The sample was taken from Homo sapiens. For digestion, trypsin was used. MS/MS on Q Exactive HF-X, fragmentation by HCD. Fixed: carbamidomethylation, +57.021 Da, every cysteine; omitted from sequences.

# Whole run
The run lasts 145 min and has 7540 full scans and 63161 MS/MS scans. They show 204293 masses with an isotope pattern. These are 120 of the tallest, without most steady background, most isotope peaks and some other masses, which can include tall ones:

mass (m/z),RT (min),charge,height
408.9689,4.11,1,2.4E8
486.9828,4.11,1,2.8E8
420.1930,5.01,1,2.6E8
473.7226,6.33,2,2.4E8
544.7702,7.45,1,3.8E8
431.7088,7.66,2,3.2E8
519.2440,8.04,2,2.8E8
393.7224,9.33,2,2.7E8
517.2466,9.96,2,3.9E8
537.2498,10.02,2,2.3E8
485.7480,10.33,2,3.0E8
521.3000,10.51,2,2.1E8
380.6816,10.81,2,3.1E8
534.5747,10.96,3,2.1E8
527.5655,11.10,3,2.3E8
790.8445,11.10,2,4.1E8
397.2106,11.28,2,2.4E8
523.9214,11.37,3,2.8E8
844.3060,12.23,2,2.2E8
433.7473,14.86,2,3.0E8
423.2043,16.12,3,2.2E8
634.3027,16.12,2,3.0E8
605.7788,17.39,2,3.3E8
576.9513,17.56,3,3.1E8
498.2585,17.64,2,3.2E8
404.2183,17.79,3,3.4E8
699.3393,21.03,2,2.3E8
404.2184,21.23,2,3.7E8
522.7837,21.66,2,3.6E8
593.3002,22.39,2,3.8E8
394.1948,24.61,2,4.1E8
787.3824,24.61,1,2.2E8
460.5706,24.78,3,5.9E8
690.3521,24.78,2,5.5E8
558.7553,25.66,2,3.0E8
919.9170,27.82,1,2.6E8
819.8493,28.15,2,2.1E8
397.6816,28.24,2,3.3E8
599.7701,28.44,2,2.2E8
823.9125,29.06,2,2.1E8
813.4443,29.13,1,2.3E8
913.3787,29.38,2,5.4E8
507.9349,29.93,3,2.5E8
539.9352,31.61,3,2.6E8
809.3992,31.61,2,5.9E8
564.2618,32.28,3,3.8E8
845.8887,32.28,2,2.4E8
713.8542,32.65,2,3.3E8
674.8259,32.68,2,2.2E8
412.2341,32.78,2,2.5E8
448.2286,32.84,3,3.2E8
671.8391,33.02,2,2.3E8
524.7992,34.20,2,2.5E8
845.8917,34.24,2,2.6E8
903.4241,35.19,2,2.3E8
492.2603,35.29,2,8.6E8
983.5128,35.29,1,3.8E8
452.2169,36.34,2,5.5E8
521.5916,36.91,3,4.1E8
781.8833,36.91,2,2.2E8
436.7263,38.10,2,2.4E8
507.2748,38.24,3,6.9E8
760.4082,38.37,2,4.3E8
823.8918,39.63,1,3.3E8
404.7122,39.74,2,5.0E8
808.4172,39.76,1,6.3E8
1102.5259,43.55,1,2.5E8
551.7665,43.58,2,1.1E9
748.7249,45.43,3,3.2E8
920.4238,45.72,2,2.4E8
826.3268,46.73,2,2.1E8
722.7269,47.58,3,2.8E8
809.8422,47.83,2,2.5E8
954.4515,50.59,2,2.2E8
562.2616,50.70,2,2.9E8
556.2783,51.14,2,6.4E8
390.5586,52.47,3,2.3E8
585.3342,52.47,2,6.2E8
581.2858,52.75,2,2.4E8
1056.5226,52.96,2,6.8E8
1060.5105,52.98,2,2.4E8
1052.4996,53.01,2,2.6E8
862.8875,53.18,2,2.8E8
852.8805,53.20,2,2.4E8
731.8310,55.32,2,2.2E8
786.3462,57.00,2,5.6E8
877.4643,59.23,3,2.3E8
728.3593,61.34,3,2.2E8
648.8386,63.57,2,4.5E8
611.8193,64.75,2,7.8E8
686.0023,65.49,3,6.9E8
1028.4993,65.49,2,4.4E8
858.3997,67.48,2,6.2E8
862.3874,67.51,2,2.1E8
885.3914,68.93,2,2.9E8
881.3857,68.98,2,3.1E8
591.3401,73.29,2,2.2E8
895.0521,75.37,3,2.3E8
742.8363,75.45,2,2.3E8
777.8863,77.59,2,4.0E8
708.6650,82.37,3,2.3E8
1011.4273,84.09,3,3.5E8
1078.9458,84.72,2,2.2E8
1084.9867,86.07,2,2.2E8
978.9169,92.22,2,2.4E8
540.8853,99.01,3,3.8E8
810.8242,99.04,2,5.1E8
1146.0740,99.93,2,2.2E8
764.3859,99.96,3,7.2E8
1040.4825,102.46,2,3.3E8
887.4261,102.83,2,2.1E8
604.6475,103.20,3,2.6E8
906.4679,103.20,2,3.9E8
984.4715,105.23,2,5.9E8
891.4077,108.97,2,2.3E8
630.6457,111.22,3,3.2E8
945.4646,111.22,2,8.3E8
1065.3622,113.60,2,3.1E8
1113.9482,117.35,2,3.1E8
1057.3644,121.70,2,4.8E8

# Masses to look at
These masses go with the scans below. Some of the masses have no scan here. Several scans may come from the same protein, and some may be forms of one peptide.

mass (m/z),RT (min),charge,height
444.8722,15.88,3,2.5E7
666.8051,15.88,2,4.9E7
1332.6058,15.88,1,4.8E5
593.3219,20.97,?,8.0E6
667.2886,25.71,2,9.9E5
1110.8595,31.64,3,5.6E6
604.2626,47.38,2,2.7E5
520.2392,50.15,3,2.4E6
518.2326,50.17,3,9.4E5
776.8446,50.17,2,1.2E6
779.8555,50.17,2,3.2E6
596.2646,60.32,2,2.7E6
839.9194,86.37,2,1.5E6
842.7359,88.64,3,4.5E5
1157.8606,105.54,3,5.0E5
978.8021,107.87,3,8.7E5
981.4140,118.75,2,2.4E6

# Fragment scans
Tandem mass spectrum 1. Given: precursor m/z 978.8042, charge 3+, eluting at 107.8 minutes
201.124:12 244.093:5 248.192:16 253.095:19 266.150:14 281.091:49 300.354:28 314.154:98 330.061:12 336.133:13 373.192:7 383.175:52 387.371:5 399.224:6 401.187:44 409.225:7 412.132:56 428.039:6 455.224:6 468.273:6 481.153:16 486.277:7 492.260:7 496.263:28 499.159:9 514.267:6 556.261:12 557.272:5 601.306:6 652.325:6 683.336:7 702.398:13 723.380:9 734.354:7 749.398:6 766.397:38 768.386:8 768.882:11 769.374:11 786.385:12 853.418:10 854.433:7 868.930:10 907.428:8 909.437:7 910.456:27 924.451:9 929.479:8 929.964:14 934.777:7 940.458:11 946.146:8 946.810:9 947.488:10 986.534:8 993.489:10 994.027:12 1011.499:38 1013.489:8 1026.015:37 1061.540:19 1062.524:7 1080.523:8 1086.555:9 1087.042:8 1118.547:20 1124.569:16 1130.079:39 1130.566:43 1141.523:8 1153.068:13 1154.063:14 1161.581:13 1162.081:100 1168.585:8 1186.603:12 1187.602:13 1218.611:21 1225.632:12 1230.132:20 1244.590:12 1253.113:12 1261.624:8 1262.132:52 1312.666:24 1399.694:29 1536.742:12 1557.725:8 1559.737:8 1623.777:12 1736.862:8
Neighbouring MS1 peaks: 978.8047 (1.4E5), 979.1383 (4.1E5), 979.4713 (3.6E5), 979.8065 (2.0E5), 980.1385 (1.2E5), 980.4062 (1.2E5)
Assignment: S(ph)LMSISNAGSGLLSHSSTLTGSPIM(ox)EEK(+4) [98%]
From: Angiomotin (AMOT, Q4VCS5)
Fragment matches: {"201.124": "int SI", "253.095": "a2", "281.091": "b2", "314.154": "b3-98", "401.187": "b4-98", "409.225": "y3", "412.132": "b3", "481.153": "b4-18", "492.260": "y4-64", "499.159": "b4", "514.267": "b5-98", "556.261": "y4", "601.306": "b6-98", "652.325": "y5-17", "702.398": "y6-64", "766.397": "y6", "768.882": "y14^2", "786.385": "b8-98", "853.418": "y7", "868.930": "y16^2", "910.456": "y8", "946.146": "precursor-98^3", "993.489": "y9-18", "1011.499": "y9", "1026.015": "y20^2", "1061.540": "y21^2", "1086.555": "y22-64^2", "1118.547": "y22^2", "1124.569": "y10", "1130.079": "y23-64^2", "1153.068": "y23-18^2", "1162.081": "y23^2", "1218.611": "y24^2", "1225.632": "y11", "1230.132": "y25-64^2", "1253.113": "y25-18^2", "1262.132": "y25^2", "1312.666": "y12", "1399.694": "y13", "1536.742": "y14", "1623.777": "y15", "1736.862": "y16"}

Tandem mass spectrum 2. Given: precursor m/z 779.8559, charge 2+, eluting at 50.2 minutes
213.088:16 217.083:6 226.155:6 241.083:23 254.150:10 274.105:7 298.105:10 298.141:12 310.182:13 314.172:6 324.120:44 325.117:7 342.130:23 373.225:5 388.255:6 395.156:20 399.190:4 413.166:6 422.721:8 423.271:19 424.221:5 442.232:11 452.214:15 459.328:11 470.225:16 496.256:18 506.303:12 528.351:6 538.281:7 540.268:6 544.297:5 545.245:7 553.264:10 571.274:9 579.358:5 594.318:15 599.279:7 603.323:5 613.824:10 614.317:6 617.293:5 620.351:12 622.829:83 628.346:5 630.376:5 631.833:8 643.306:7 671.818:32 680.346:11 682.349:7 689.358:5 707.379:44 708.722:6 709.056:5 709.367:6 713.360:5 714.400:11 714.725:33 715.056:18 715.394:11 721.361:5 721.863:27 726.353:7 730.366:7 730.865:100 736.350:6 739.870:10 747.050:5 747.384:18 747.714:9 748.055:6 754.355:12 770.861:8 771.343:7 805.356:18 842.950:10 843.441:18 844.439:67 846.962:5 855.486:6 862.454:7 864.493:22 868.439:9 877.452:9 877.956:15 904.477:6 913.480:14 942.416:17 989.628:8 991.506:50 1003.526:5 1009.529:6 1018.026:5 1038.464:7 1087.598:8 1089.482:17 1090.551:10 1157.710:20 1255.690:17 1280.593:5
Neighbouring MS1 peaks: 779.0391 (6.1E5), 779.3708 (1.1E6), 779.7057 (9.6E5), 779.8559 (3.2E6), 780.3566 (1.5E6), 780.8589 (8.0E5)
Assignment: TDGPVFHSNT(ph)LER(+6) [95%] or TDGPVFHS(ph)NTLER(+6) [5%]
Positional isomers that this scan does not fully resolve.
From: Angiomotin (AMOT, Q4VCS5)
Fragment matches (best match): {"217.083": "b2", "254.150": "int GPV", "274.105": "b3", "310.182": "y2", "422.721": "y7-98^2", "423.271": "y3", "442.232": "a5", "452.214": "b5-18", "470.225": "b5", "496.256": "y8-98^2", "506.303": "y4-98", "545.245": "y8^2", "594.318": "y10-98^2", "599.279": "b6-18", "617.293": "b6", "620.351": "y5-98", "622.829": "y11-98^2", "643.306": "y10^2", "671.818": "y11^2", "680.346": "y12-98^2", "707.379": "y6-98", "730.865": "precursor-98^2", "736.350": "b7-18", "754.355": "b7", "771.343": "precursor-17^2", "805.356": "y6", "844.439": "y7-98", "942.416": "y7", "991.506": "y8-98", "1038.464": "b10-98", "1089.482": "y8", "1280.593": "b12-98"}

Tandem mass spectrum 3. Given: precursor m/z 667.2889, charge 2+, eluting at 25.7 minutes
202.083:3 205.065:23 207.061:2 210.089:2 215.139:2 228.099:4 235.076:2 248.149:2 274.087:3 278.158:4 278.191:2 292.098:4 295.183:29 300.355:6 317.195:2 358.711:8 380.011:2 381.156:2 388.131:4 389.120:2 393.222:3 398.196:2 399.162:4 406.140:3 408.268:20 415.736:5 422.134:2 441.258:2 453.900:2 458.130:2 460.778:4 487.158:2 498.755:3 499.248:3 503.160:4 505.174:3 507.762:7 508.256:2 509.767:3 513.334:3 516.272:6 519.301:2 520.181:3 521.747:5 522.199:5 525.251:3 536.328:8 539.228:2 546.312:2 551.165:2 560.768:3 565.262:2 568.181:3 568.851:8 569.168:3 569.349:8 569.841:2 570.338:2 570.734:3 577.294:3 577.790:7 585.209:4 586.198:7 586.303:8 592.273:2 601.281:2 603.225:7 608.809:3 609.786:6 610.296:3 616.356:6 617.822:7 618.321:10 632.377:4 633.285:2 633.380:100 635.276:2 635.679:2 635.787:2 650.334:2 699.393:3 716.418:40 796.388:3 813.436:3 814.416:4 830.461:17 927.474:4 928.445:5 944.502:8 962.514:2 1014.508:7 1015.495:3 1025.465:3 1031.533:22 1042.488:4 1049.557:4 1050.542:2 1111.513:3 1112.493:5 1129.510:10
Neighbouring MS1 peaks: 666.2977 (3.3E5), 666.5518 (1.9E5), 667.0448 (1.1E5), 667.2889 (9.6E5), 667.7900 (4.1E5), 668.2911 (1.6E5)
Assignment: GM(ox)SNNT(ph)PQLNR(+6) [99%]
From: CCR4-NOT transcription complex subunit 2 (CNOT2, Q9NZN8)
Fragment matches: {"202.083": "int SN", "205.065": "b2", "228.099": "b3-64", "235.076": "int M(ox)S", "274.087": "b3-18", "278.158": "y2-17", "292.098": "b3", "295.183": "y2", "317.195": "y5^2", "358.711": "y6-98^2", "388.131": "b4-18", "389.120": "b4-17", "406.140": "b4", "408.268": "y3", "415.736": "y7-98^2", "503.160": "b5-17", "516.272": "y9-98^2", "519.301": "y4-17", "520.181": "b5", "521.747": "y8^2", "536.328": "y4", "565.262": "y9^2", "603.225": "b6-98", "616.356": "y5-17", "633.380": "y5", "716.418": "y6-98", "796.388": "y6-18", "830.461": "y7-98", "928.445": "y7", "944.502": "y8-98", "1025.465": "y8-17", "1031.533": "y9-98", "1042.488": "y8", "1111.513": "y9-18", "1112.493": "y9-17", "1129.510": "y9"}

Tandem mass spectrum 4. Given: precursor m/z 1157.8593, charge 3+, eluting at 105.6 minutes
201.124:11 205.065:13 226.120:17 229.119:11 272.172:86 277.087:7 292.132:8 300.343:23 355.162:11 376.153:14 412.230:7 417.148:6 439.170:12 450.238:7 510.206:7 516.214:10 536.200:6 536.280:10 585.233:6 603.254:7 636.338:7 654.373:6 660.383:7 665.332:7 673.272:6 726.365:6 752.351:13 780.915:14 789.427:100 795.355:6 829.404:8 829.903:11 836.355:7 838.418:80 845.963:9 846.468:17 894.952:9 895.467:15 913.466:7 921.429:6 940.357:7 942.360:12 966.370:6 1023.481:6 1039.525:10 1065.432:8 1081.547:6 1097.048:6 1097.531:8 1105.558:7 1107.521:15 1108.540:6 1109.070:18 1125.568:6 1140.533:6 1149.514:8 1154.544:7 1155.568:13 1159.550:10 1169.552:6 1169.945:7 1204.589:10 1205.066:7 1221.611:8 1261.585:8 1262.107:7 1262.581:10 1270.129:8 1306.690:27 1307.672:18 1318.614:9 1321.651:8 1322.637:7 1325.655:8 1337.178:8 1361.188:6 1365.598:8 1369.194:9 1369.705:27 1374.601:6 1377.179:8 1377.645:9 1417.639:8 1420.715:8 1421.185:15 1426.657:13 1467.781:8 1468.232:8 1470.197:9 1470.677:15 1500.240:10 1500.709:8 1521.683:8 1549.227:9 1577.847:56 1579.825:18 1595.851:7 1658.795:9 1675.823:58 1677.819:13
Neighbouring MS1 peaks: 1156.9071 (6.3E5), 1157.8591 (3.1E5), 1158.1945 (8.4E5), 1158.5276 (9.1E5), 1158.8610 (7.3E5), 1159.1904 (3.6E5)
Assignment: VEM(ox)GTSSQNDVDMSWIPQETLNQINKAS(ph)PR [99%]
From: Translocon-associated protein subunit alpha (SSR1, P43307)
Fragment matches: {"201.124": "a2", "205.065": "int M(ox)G", "226.120": "int PQ", "229.119": "b2", "272.172": "y2", "277.087": "int EM(ox)", "355.162": "int PQE", "376.153": "b3", "412.230": "y4-98", "439.170": "y3", "510.206": "y4", "516.214": "b5-18", "603.254": "b6-18", "654.373": "y6-98", "752.351": "y6", "789.427": "y14-98^2", "829.404": "y14-18^2", "829.903": "y14-17^2", "836.355": "b8", "838.418": "y14^2", "845.963": "y15-98^2", "846.468": "y15-98^2 isotope", "894.952": "y15^2", "1065.432": "b10", "1097.048": "y18^2", "1105.558": "y19-98^2", "1107.521": "y9", "1154.544": "y19^2", "1261.585": "y21^2", "1318.614": "y22^2", "1321.651": "y11", "1377.179": "y24-98^2", "1417.639": "y24-17^2", "1577.847": "y14-98", "1658.795": "y14-17", "1675.823": "y14"}

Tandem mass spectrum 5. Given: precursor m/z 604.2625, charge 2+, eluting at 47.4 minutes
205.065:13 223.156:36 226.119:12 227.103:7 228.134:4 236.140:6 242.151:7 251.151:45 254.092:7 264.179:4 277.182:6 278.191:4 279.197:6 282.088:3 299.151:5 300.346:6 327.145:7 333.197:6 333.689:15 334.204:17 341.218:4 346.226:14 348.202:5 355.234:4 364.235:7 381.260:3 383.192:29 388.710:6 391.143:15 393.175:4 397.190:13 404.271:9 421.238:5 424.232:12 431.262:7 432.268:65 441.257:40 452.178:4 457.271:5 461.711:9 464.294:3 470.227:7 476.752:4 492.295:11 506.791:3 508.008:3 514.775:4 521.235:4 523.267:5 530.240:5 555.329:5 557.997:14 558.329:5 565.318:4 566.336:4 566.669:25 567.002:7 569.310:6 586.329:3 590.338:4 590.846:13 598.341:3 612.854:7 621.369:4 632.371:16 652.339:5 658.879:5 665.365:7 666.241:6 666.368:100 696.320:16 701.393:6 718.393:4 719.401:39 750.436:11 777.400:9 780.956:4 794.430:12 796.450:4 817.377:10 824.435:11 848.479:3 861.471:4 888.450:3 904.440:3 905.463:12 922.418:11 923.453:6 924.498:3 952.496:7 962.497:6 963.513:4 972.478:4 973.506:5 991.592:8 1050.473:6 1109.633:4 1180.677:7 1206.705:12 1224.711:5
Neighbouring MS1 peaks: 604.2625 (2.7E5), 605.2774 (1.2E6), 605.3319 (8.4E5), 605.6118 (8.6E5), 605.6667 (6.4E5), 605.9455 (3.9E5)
Assignment: M(ox)GWSGS(ph)GGLGAK(+4) [25%] or M(ox)GWS(ph)GSGGLGAK(+4) [10%]
Positional isomers that this scan does not fully resolve.
From: Calcium homeostasis endoplasmic reticulum protein (CHERP, Q8IWX8), if the peptide is right
Fragment matches (best match): {"205.065": "b2", "279.197": "y3", "327.145": "b3-64", "391.143": "b3", "432.268": "y5-17", "632.371": "y8-98", "719.401": "y9-98", "817.377": "y9", "905.463": "y10-98", "962.497": "y11-98"}

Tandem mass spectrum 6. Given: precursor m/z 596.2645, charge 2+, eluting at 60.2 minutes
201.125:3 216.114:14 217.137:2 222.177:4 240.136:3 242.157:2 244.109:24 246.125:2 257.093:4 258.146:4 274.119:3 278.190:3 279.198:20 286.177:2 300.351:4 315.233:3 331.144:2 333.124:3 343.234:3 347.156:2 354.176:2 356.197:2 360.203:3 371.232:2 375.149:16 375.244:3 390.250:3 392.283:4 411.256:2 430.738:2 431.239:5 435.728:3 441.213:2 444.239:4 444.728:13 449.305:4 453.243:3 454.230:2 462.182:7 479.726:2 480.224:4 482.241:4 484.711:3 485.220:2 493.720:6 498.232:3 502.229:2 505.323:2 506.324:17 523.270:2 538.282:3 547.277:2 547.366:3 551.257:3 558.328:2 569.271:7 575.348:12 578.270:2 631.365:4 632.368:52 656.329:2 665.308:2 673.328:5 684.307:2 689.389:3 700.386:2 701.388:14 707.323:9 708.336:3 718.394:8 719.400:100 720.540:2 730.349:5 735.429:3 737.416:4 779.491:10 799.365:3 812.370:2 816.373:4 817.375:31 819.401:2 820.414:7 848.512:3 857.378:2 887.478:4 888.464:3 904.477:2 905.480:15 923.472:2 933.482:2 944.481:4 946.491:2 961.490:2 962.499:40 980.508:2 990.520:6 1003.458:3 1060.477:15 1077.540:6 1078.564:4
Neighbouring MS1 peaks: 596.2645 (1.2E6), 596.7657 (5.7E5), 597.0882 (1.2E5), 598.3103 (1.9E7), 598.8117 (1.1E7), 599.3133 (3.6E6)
Assignment: MGWSGS(ph)GGLGAK(+4) [99%]
From: Calcium homeostasis endoplasmic reticulum protein (CHERP, Q8IWX8)
Fragment matches: {"216.114": "int GW-28", "222.177": "y2", "244.109": "int GW", "246.125": "int WS-28", "274.119": "int WS", "279.198": "y3", "331.144": "int GWS", "347.156": "a3", "360.203": "y9-98^2", "375.149": "b3", "392.283": "y4", "449.305": "y5", "453.243": "y10-98^2", "462.182": "b4", "493.720": "y10-17^2", "502.229": "y10^2", "506.324": "y6", "547.277": "precursor-98^2", "575.348": "y7-98", "632.368": "y8-98", "673.328": "y7", "719.400": "y9-98", "730.349": "y8", "799.365": "y9-18", "817.375": "y9", "905.480": "y10-98", "962.499": "y11-98", "1003.458": "y10", "1060.477": "y11"}

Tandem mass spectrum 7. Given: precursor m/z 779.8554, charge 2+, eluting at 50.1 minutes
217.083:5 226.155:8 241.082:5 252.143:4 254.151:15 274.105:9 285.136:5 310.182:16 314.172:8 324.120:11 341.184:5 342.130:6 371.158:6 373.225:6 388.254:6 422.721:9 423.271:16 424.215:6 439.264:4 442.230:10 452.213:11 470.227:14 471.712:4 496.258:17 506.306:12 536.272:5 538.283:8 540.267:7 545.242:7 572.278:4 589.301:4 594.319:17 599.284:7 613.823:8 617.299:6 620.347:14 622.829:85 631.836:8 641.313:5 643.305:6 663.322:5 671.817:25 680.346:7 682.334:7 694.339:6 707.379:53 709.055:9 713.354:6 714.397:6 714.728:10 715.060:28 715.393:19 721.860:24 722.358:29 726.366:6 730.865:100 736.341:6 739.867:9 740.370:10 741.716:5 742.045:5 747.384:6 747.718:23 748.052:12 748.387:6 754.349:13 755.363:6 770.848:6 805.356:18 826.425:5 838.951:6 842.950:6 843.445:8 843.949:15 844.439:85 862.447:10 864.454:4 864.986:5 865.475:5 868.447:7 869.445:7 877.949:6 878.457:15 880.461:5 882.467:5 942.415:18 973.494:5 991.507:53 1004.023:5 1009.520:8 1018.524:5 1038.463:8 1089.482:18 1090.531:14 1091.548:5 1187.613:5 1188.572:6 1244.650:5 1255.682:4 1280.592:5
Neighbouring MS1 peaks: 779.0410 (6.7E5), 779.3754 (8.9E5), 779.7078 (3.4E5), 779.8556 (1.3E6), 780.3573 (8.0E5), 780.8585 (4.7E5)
The same precursor as scan 2 and at about the same time. The peaks in common include that scan's y2, y3, y6, y7, y8, y8^2, y10^2 and y11^2.
Assignment: TDGPVFHSNT(ph)LER(+6) [95%]
From: Angiomotin (AMOT, Q4VCS5)
Fragment matches: {"217.083": "b2", "254.151": "int GPV", "274.105": "b3", "285.136": "int FH", "310.182": "y2", "371.158": "b4", "422.721": "y7-98^2", "423.271": "y3", "442.230": "a5", "452.213": "b5-18", "470.227": "b5", "471.712": "y7^2", "496.258": "y8-98^2", "506.306": "y4-98", "545.242": "y8^2", "589.301": "a6", "594.319": "y10-98^2", "599.284": "b6-18", "617.299": "b6", "620.347": "y5-98", "622.829": "y11-98^2", "643.305": "y10^2", "671.817": "y11^2", "680.346": "y12-98^2", "682.334": "int PVFHSN", "707.379": "y6-98", "730.865": "precursor-98^2", "736.341": "b7-18", "754.349": "b7", "770.848": "precursor-18^2", "805.356": "y6", "844.439": "y7-98", "942.415": "y7", "991.507": "y8-98", "1038.463": "b10-98", "1089.482": "y8", "1244.650": "y11-98", "1280.592": "b12-98"}

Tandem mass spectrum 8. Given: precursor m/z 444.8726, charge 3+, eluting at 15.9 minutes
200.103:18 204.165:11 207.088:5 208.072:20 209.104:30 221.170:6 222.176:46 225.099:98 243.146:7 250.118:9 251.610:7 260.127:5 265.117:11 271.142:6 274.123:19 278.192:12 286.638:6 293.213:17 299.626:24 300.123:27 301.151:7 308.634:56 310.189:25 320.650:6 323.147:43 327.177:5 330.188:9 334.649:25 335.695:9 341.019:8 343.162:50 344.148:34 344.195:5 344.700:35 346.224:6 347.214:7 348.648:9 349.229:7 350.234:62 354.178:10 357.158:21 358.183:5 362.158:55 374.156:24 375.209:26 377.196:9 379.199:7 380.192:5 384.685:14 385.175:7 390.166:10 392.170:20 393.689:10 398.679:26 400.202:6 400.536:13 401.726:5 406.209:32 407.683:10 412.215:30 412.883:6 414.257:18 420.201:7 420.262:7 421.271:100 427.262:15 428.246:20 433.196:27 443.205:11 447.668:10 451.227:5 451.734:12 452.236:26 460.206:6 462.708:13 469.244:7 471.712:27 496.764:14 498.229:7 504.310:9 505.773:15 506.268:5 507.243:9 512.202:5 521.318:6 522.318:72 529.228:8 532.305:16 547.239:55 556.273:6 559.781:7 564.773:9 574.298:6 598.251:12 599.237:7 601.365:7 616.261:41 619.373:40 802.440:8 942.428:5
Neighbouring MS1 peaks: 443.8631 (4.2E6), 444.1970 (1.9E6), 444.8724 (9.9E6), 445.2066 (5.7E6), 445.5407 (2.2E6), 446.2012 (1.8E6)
Assignment: SHHANS(ph)PTAGAAK(+4) [99%]
From: Microtubule-associated protein RP/EB family member 2 (MAPRE2, Q15555)
Fragment matches: {"200.103": "int AGA", "204.165": "y2-18", "207.088": "b2-18", "209.104": "int HA", "222.176": "y2", "225.099": "b2", "265.117": "b5-18^2", "271.142": "int AGAA", "274.123": "b5^2", "293.213": "y3", "301.151": "int TAGA", "308.634": "b6-98^2", "310.189": "y7^2", "323.147": "int HAN", "344.148": "b3-18", "344.700": "y8-98^2", "350.234": "y4", "357.158": "b7-98^2", "362.158": "b3", "384.685": "y8-18^2", "385.175": "y8-17^2", "393.689": "y8^2", "401.726": "y9-98^2", "407.683": "b8-98^2", "412.215": "precursor-98^3", "421.271": "y5", "433.196": "b4", "443.205": "b9-98^2", "447.668": "b8-18^2", "460.206": "int HHAN", "469.244": "int PTAGAA", "471.712": "b10-98^2", "504.310": "y6-18", "505.773": "y11-98^2", "522.318": "y6", "529.228": "b5-18", "547.239": "b5", "574.298": "y12-98^2", "601.365": "y7-18", "616.261": "b6-98", "619.373": "y7", "802.440": "y9-98", "942.428": "b10-98"}

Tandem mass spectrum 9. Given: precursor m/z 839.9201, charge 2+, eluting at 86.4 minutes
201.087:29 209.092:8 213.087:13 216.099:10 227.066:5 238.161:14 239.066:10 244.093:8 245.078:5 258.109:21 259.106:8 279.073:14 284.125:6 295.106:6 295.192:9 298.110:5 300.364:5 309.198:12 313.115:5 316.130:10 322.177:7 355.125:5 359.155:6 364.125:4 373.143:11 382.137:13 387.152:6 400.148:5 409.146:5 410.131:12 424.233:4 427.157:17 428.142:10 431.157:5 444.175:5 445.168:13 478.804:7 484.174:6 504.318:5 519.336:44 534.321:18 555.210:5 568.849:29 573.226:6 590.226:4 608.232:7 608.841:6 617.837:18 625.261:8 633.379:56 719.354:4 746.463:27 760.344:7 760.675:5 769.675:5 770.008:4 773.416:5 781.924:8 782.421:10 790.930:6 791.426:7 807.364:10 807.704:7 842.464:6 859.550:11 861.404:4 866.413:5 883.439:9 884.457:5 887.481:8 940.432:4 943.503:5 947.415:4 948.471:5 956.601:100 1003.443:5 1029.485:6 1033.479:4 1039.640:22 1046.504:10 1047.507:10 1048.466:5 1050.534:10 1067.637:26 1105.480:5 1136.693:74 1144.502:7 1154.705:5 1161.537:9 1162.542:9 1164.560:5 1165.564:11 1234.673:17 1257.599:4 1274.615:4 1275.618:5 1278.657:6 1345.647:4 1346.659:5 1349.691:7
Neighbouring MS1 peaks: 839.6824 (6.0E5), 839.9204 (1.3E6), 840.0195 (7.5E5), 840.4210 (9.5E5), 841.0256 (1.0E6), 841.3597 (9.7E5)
Assignment: EGSGNPT(ph)PLINPLAGR(+6) [99%]
From: CCR4-NOT transcription complex subunit 2 (CNOT2, Q9NZN8)
Fragment matches: {"238.161": "y2", "259.106": "int SGN", "279.073": "int PT(ph)", "309.198": "y3", "313.115": "b4-18", "427.157": "b5-18", "428.142": "b5-17", "445.168": "b5", "478.804": "y9^2", "519.336": "y5", "568.849": "y11-98^2", "617.837": "y11^2", "625.261": "b7-98", "633.379": "y6", "746.463": "y7", "790.930": "precursor-98^2", "791.426": "precursor-98^2 isotope", "859.550": "y8", "956.601": "y9", "1039.640": "y10-98", "1136.693": "y11-98", "1234.673": "y11"}

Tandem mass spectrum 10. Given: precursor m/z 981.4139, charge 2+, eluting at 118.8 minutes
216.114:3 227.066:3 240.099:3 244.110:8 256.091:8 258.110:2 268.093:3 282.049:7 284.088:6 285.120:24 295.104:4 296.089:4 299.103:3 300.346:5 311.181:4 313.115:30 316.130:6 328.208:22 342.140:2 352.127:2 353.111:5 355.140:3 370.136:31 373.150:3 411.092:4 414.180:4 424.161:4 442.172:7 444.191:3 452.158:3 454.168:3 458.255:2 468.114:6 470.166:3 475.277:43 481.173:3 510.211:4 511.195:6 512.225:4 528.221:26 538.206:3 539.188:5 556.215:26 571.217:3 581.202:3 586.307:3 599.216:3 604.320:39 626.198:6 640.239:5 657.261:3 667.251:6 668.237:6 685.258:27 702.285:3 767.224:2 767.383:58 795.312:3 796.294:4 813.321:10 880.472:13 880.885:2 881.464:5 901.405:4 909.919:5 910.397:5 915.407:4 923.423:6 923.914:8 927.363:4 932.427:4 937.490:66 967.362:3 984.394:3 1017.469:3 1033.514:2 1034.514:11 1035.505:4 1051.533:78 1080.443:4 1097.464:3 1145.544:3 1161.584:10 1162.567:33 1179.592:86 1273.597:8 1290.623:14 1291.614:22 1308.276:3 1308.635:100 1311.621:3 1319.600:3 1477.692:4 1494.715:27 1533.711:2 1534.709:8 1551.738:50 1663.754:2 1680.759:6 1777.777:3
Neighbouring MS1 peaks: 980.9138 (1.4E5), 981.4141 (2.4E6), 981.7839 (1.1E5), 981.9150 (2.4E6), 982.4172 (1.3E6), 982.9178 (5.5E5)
Assignment: NS(ph)EGWEQNGLYEFFR(+6) [99%]
From: Calcium homeostasis endoplasmic reticulum protein (CHERP, Q8IWX8)
Fragment matches: {"216.114": "int GW-28", "240.099": "int EQ-18", "244.110": "int GW", "258.110": "int EQ", "282.049": "b2", "311.181": "y2-17", "313.115": "b3-98", "316.130": "int WE", "328.208": "y2", "355.140": "int EGW-18", "370.136": "b4-98", "373.150": "int EGW", "411.092": "b3", "444.191": "int WEQ", "458.255": "y3-17", "468.114": "b4", "475.277": "y3", "556.215": "b5-98", "586.307": "y4-18", "604.320": "y4", "685.258": "b6-98", "767.383": "y5", "813.321": "b7-98", "880.472": "y6", "927.363": "b8-98", "932.427": "precursor-98^2", "937.490": "y7", "1033.514": "y8-18", "1034.514": "y8-17", "1051.533": "y8", "1097.464": "b10-98", "1161.584": "y9-18", "1162.567": "y9-17", "1179.592": "y9", "1290.623": "y10-18", "1291.614": "y10-17", "1308.635": "y10", "1477.692": "y11-17", "1494.715": "y11", "1534.709": "y12-17", "1551.738": "y12", "1663.754": "y13-17"}

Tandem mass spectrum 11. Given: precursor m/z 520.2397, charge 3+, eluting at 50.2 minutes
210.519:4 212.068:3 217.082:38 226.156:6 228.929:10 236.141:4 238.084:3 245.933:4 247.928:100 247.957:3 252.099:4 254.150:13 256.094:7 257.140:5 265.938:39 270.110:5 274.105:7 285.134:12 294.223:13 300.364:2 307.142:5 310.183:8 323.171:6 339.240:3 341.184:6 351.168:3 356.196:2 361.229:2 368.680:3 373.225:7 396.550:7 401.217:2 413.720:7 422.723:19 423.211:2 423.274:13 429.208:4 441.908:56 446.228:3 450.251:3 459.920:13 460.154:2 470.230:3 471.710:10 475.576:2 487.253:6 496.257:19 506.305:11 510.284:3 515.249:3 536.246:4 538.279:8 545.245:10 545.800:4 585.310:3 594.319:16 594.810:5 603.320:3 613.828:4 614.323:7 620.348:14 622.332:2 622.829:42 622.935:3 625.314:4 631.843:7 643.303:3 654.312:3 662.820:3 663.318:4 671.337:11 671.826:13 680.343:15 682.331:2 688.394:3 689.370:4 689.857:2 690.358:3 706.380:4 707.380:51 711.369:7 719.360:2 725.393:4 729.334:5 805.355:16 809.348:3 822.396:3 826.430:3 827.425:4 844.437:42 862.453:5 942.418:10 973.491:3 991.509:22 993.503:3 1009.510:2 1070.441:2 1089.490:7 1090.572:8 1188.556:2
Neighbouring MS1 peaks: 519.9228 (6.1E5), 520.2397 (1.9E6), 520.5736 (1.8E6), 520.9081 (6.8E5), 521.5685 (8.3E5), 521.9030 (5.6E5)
Same neutral mass as scan 2, at another charge and at about the same time. Shared peaks include scan 2's y2, y3, y6, y7, y8, y8^2, y10^2 and y11^2.
Assignment: TDGPVFHSNT(ph)LER(+6) [95%]
From: Angiomotin (AMOT, Q4VCS5)
Fragment matches: {"217.082": "b2", "254.150": "int GPV", "256.094": "b3-18", "257.140": "int FH-28", "270.110": "int DGP", "274.105": "b3", "285.134": "int FH", "310.183": "y2", "368.680": "b7-18^2", "401.217": "int GPVF", "422.723": "y7-98^2", "423.274": "y3", "429.208": "y10^3", "470.230": "b5", "471.710": "y7^2", "496.257": "y8-98^2", "506.305": "y4-98", "536.246": "y8-18^2", "545.245": "y8^2", "545.800": "y9-98^2", "594.319": "y10-98^2", "620.348": "y5-98", "622.829": "y11-98^2", "643.303": "y10^2", "662.820": "y11-18^2", "663.318": "y11-18^2 isotope", "671.826": "y11^2", "680.343": "y12-98^2", "682.331": "int PVFHSN", "707.380": "y6-98", "729.334": "y12^2", "805.355": "y6", "844.437": "y7-98", "942.418": "y7", "991.509": "y8-98", "1089.490": "y8", "1090.572": "y9-98", "1188.556": "y9"}

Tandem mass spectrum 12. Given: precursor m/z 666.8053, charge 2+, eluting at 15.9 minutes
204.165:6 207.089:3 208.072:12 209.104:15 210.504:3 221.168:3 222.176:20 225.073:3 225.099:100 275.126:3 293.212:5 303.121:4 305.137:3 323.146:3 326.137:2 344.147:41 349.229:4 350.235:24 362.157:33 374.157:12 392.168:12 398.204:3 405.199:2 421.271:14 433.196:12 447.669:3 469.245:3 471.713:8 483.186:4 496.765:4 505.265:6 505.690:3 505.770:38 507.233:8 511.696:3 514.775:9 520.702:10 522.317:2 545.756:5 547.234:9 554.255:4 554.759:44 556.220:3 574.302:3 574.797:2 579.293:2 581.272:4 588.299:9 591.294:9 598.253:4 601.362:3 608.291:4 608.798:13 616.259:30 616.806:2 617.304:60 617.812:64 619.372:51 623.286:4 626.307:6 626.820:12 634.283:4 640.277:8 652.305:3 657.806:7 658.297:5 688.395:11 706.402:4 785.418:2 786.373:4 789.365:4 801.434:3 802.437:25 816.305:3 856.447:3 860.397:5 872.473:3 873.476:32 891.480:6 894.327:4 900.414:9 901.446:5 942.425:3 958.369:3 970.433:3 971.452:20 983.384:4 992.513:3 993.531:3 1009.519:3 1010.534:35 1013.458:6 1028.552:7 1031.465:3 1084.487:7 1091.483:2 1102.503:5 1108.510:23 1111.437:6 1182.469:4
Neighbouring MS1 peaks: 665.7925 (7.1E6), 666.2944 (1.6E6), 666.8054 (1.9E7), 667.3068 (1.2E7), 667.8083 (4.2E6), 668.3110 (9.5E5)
The same neutral mass as scan 8, in a different charge state and at about the same time. Recurring here: that scan's b4, b5, y2, y3, y4, y5, y6 and y7.
Assignment: SHHANS(ph)PTAGAAK(+4) [99%]
From: Microtubule-associated protein RP/EB family member 2 (MAPRE2, Q15555)
Fragment matches: {"204.165": "y2-18", "207.089": "b2-18", "209.104": "int HA", "222.176": "y2", "225.099": "b2", "275.126": "int HH", "293.212": "y3", "323.146": "int HAN", "344.147": "b3-18", "350.235": "y4", "362.157": "b3", "398.204": "int PTAGA", "405.199": "a4", "421.271": "y5", "433.196": "b4", "447.669": "b8-18^2", "471.713": "b10-98^2", "483.186": "b9-18^2", "505.770": "y11-98^2", "507.233": "b11-98^2", "511.696": "b10-18^2", "520.702": "b10^2", "522.317": "y6", "545.756": "y11-18^2", "547.234": "b5", "554.759": "y11^2", "556.220": "b11^2", "574.302": "y12-98^2", "601.362": "y7-18", "616.259": "b6-98", "617.812": "precursor-98^2", "619.372": "y7", "623.286": "y12^2", "657.806": "precursor-18^2", "658.297": "precursor-17^2", "688.395": "y8-98", "786.373": "y8", "802.437": "y9-98", "873.476": "y10-98", "894.327": "b8-18", "900.414": "y9", "942.425": "b10-98", "971.452": "y10", "983.384": "b9", "1010.534": "y11-98", "1013.458": "b11-98", "1084.487": "b12-98", "1091.483": "y11-17", "1108.510": "y11", "1111.437": "b11", "1182.469": "b12"}

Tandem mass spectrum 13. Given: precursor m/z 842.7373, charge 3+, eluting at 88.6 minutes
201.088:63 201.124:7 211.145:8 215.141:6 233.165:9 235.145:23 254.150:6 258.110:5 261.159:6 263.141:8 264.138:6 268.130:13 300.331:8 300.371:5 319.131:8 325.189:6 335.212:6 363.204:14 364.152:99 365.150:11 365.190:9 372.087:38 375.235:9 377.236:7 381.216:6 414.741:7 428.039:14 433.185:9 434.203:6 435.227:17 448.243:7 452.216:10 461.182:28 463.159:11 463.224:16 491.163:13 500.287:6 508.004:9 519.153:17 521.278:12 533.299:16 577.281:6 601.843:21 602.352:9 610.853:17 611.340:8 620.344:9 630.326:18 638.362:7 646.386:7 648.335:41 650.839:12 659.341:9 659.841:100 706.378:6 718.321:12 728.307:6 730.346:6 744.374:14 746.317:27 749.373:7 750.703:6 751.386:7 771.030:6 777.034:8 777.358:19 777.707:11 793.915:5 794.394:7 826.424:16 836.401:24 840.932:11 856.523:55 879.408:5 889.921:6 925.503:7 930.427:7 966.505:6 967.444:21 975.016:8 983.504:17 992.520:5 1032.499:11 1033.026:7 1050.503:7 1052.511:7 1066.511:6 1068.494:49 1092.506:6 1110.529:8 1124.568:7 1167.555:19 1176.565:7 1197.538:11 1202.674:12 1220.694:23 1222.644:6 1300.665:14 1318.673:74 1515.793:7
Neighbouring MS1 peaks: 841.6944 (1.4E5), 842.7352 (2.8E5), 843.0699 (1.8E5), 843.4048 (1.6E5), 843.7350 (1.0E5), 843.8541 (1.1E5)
Assignment: AEYVPSTPS(ph)PVPPST(ph)PLLSAHSK(+4) [50%] or AEYVPSTPS(ph)PVPPS(ph)TPLLSAHSK(+4) [35%]
Positional isomers that this scan does not fully resolve.
From: Angiomotin (AMOT, Q4VCS5)
Fragment matches (best match): {"201.088": "b2", "364.152": "b3", "381.216": "int VPPS", "435.227": "a4", "461.182": "int PS(ph)PV", "463.159": "int TPS(ph)P", "463.224": "b4", "533.299": "y5", "610.853": "y12-98^2", "646.386": "y6", "650.839": "y12-18^2", "659.841": "y12^2", "730.346": "b7-18", "840.932": "y16-98^2", "856.523": "y8", "889.921": "y16^2", "983.504": "y19-98^2", "1032.499": "y19^2", "1124.568": "y10", "1220.694": "y12-98", "1300.665": "y12-18", "1318.673": "y12"}

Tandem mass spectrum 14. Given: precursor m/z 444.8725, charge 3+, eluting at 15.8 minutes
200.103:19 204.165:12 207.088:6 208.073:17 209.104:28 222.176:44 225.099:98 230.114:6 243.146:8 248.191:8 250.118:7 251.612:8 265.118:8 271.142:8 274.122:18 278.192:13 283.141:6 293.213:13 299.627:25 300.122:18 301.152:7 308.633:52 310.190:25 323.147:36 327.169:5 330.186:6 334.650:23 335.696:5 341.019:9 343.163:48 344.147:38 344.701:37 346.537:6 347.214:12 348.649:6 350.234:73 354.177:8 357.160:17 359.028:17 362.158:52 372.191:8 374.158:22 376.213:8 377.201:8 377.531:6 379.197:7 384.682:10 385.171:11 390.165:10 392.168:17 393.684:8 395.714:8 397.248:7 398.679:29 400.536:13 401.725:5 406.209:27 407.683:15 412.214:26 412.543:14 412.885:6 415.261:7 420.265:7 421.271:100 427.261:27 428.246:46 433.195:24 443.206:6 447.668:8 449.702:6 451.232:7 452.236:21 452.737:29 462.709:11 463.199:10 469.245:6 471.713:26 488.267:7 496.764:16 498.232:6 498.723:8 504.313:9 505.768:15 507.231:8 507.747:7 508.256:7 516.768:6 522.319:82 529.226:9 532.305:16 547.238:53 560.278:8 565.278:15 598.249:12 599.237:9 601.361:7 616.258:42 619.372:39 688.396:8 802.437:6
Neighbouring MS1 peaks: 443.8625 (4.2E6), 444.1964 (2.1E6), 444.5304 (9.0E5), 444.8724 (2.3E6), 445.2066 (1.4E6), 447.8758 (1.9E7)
The same precursor as scan 8 and at about the same time. Shared peaks include scan 8's b5^2, y2, y3, y4, y5, y6, y7 and y7^2.
Assignment: SHHANS(ph)PTAGAAK(+4) [99%]
From: Microtubule-associated protein RP/EB family member 2 (MAPRE2, Q15555)
Fragment matches: {"200.103": "int AGA", "204.165": "y2-18", "207.088": "b2-18", "209.104": "int HA", "222.176": "y2", "225.099": "b2", "230.114": "int TAG", "265.118": "b5-18^2", "271.142": "int AGAA", "274.122": "b5^2", "293.213": "y3", "301.152": "int TAGA", "308.633": "b6-98^2", "310.190": "y7^2", "323.147": "int HAN", "327.169": "int PTAG", "344.147": "b3-18", "344.701": "y8-98^2", "350.234": "y4", "357.160": "b7-98^2", "362.158": "b3", "384.682": "y8-18^2", "401.725": "y9-98^2", "407.683": "b8-98^2", "412.214": "precursor-98^3", "421.271": "y5", "433.195": "b4", "443.206": "b9-98^2", "447.668": "b8-18^2", "469.245": "int PTAGAA", "471.713": "b10-98^2", "504.313": "y6-18", "505.768": "y11-98^2", "507.231": "b11-98^2", "522.319": "y6", "529.226": "b5-18", "547.238": "b5", "601.361": "y7-18", "616.258": "b6-98", "619.372": "y7", "688.396": "y8-98", "802.437": "y9-98"}

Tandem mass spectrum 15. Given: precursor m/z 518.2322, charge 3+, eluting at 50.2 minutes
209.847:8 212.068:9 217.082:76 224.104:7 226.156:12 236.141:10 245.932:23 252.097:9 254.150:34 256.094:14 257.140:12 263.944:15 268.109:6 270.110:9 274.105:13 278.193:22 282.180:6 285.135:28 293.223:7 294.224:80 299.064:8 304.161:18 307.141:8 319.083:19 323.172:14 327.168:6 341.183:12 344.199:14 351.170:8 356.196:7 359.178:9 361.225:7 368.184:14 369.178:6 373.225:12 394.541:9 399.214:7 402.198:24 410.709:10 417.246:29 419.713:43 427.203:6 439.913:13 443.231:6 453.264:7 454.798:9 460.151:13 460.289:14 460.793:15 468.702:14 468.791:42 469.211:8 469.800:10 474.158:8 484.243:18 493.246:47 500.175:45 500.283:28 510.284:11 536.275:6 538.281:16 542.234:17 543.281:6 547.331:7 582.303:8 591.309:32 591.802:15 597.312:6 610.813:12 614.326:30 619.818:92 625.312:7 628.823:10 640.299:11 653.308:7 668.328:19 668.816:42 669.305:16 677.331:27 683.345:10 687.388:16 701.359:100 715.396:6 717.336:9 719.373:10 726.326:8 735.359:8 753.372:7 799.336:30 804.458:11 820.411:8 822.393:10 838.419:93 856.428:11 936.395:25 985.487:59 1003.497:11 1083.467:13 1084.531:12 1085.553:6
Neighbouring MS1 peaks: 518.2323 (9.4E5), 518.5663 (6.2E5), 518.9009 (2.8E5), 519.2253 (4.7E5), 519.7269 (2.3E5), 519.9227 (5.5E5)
Compared with scan 7, the neutral mass is about 6.02 Da lighter. Shared peaks include scan 7's b2 and b3. Moved by the same mass, divided by the ion's charge: that scan's y2 to 304.161, y3 to 417.246, y6 to 799.336, y7 to 936.395, y7^2 to 468.702.
Assignment: TDGPVFHSNT(ph)LER [90%] or TDGPVFHS(ph)NTLER [10%]
Positional isomers that this scan does not fully resolve.
From: Angiomotin (AMOT, Q4VCS5)
Fragment matches (best match): {"217.082": "b2", "254.150": "int GPV", "256.094": "b3-18", "257.140": "int FH-28", "270.110": "int DGP", "274.105": "b3", "285.135": "int FH", "304.161": "y2", "344.199": "int PVF", "369.178": "int DGPV", "417.246": "y3", "419.713": "y7-98^2", "427.203": "y10^3", "468.702": "y7^2", "469.211": "b9-18^2", "493.246": "y8-98^2", "500.283": "y4-98", "542.234": "y8^2", "591.309": "y10-98^2", "614.326": "y5-98", "619.818": "y11-98^2", "640.299": "y10^2", "668.816": "y11^2", "677.331": "y12-98^2", "701.359": "y6-98", "726.326": "y12^2", "799.336": "y6", "838.419": "y7-98", "936.395": "y7", "985.487": "y8-98", "1083.467": "y8"}

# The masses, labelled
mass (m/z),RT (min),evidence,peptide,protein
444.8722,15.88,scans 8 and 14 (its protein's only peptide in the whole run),SHHANS(ph)PTAGAAK(+4),MAPRE2 (rests on one peptide)
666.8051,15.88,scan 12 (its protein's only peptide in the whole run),SHHANS(ph)PTAGAAK(+4),MAPRE2 (rests on one peptide)
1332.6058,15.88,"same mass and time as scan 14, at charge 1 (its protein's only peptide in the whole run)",SHHANS(ph)PTAGAAK(+4),MAPRE2 (rests on one peptide)
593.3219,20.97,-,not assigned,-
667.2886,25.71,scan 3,GM(ox)SNNT(ph)PQLNR(+6),CNOT2
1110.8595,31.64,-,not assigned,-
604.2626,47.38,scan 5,M(ox)GWSGS(ph)GGLGAK(+4) (only a guess),"CHERP, if the peptide is right"
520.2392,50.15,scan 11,TDGPVFHSNT(ph)LER(+6),AMOT
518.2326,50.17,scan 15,TDGPVFHSNT(ph)LER (site uncertain),AMOT
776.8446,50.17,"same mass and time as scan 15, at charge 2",TDGPVFHSNT(ph)LER (site uncertain),AMOT
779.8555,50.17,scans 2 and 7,TDGPVFHSNT(ph)LER(+6),AMOT
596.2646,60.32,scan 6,MGWSGS(ph)GGLGAK(+4),CHERP
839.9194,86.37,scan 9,EGSGNPT(ph)PLINPLAGR(+6),CNOT2
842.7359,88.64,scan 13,AEYVPSTPS(ph)PVPPST(ph)PLLSAHSK(+4) (site uncertain),AMOT
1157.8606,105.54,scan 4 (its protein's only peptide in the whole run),VEM(ox)GTSSQNDVDMSWIPQETLNQINKAS(ph)PR,SSR1 (rests on one peptide)
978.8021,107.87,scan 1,S(ph)LMSISNAGSGLLSHSSTLTGSPIM(ox)EEK(+4),AMOT
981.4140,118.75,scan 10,NS(ph)EGWEQNGLYEFFR(+6),CHERP

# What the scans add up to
- Scans 1, 2, 7, 11, 13 and 15: 3 peptides of Angiomotin (AMOT, Q4VCS5). These scans cover residues 787-814, 834-856 and 1052-1064 of its 1084 residues.
- Scans 3 and 9: 2 peptides of CCR4-NOT transcription complex subunit 2 (CNOT2, Q9NZN8). These scans cover residues 88-98 and 240-255 of its 540 residues.
- Scans 6 and 10: 2 peptides of Calcium homeostasis endoplasmic reticulum protein (CHERP, Q8IWX8). These scans cover residues 704-718 and 852-863 of its 916 residues. Scan 5 may belong here too.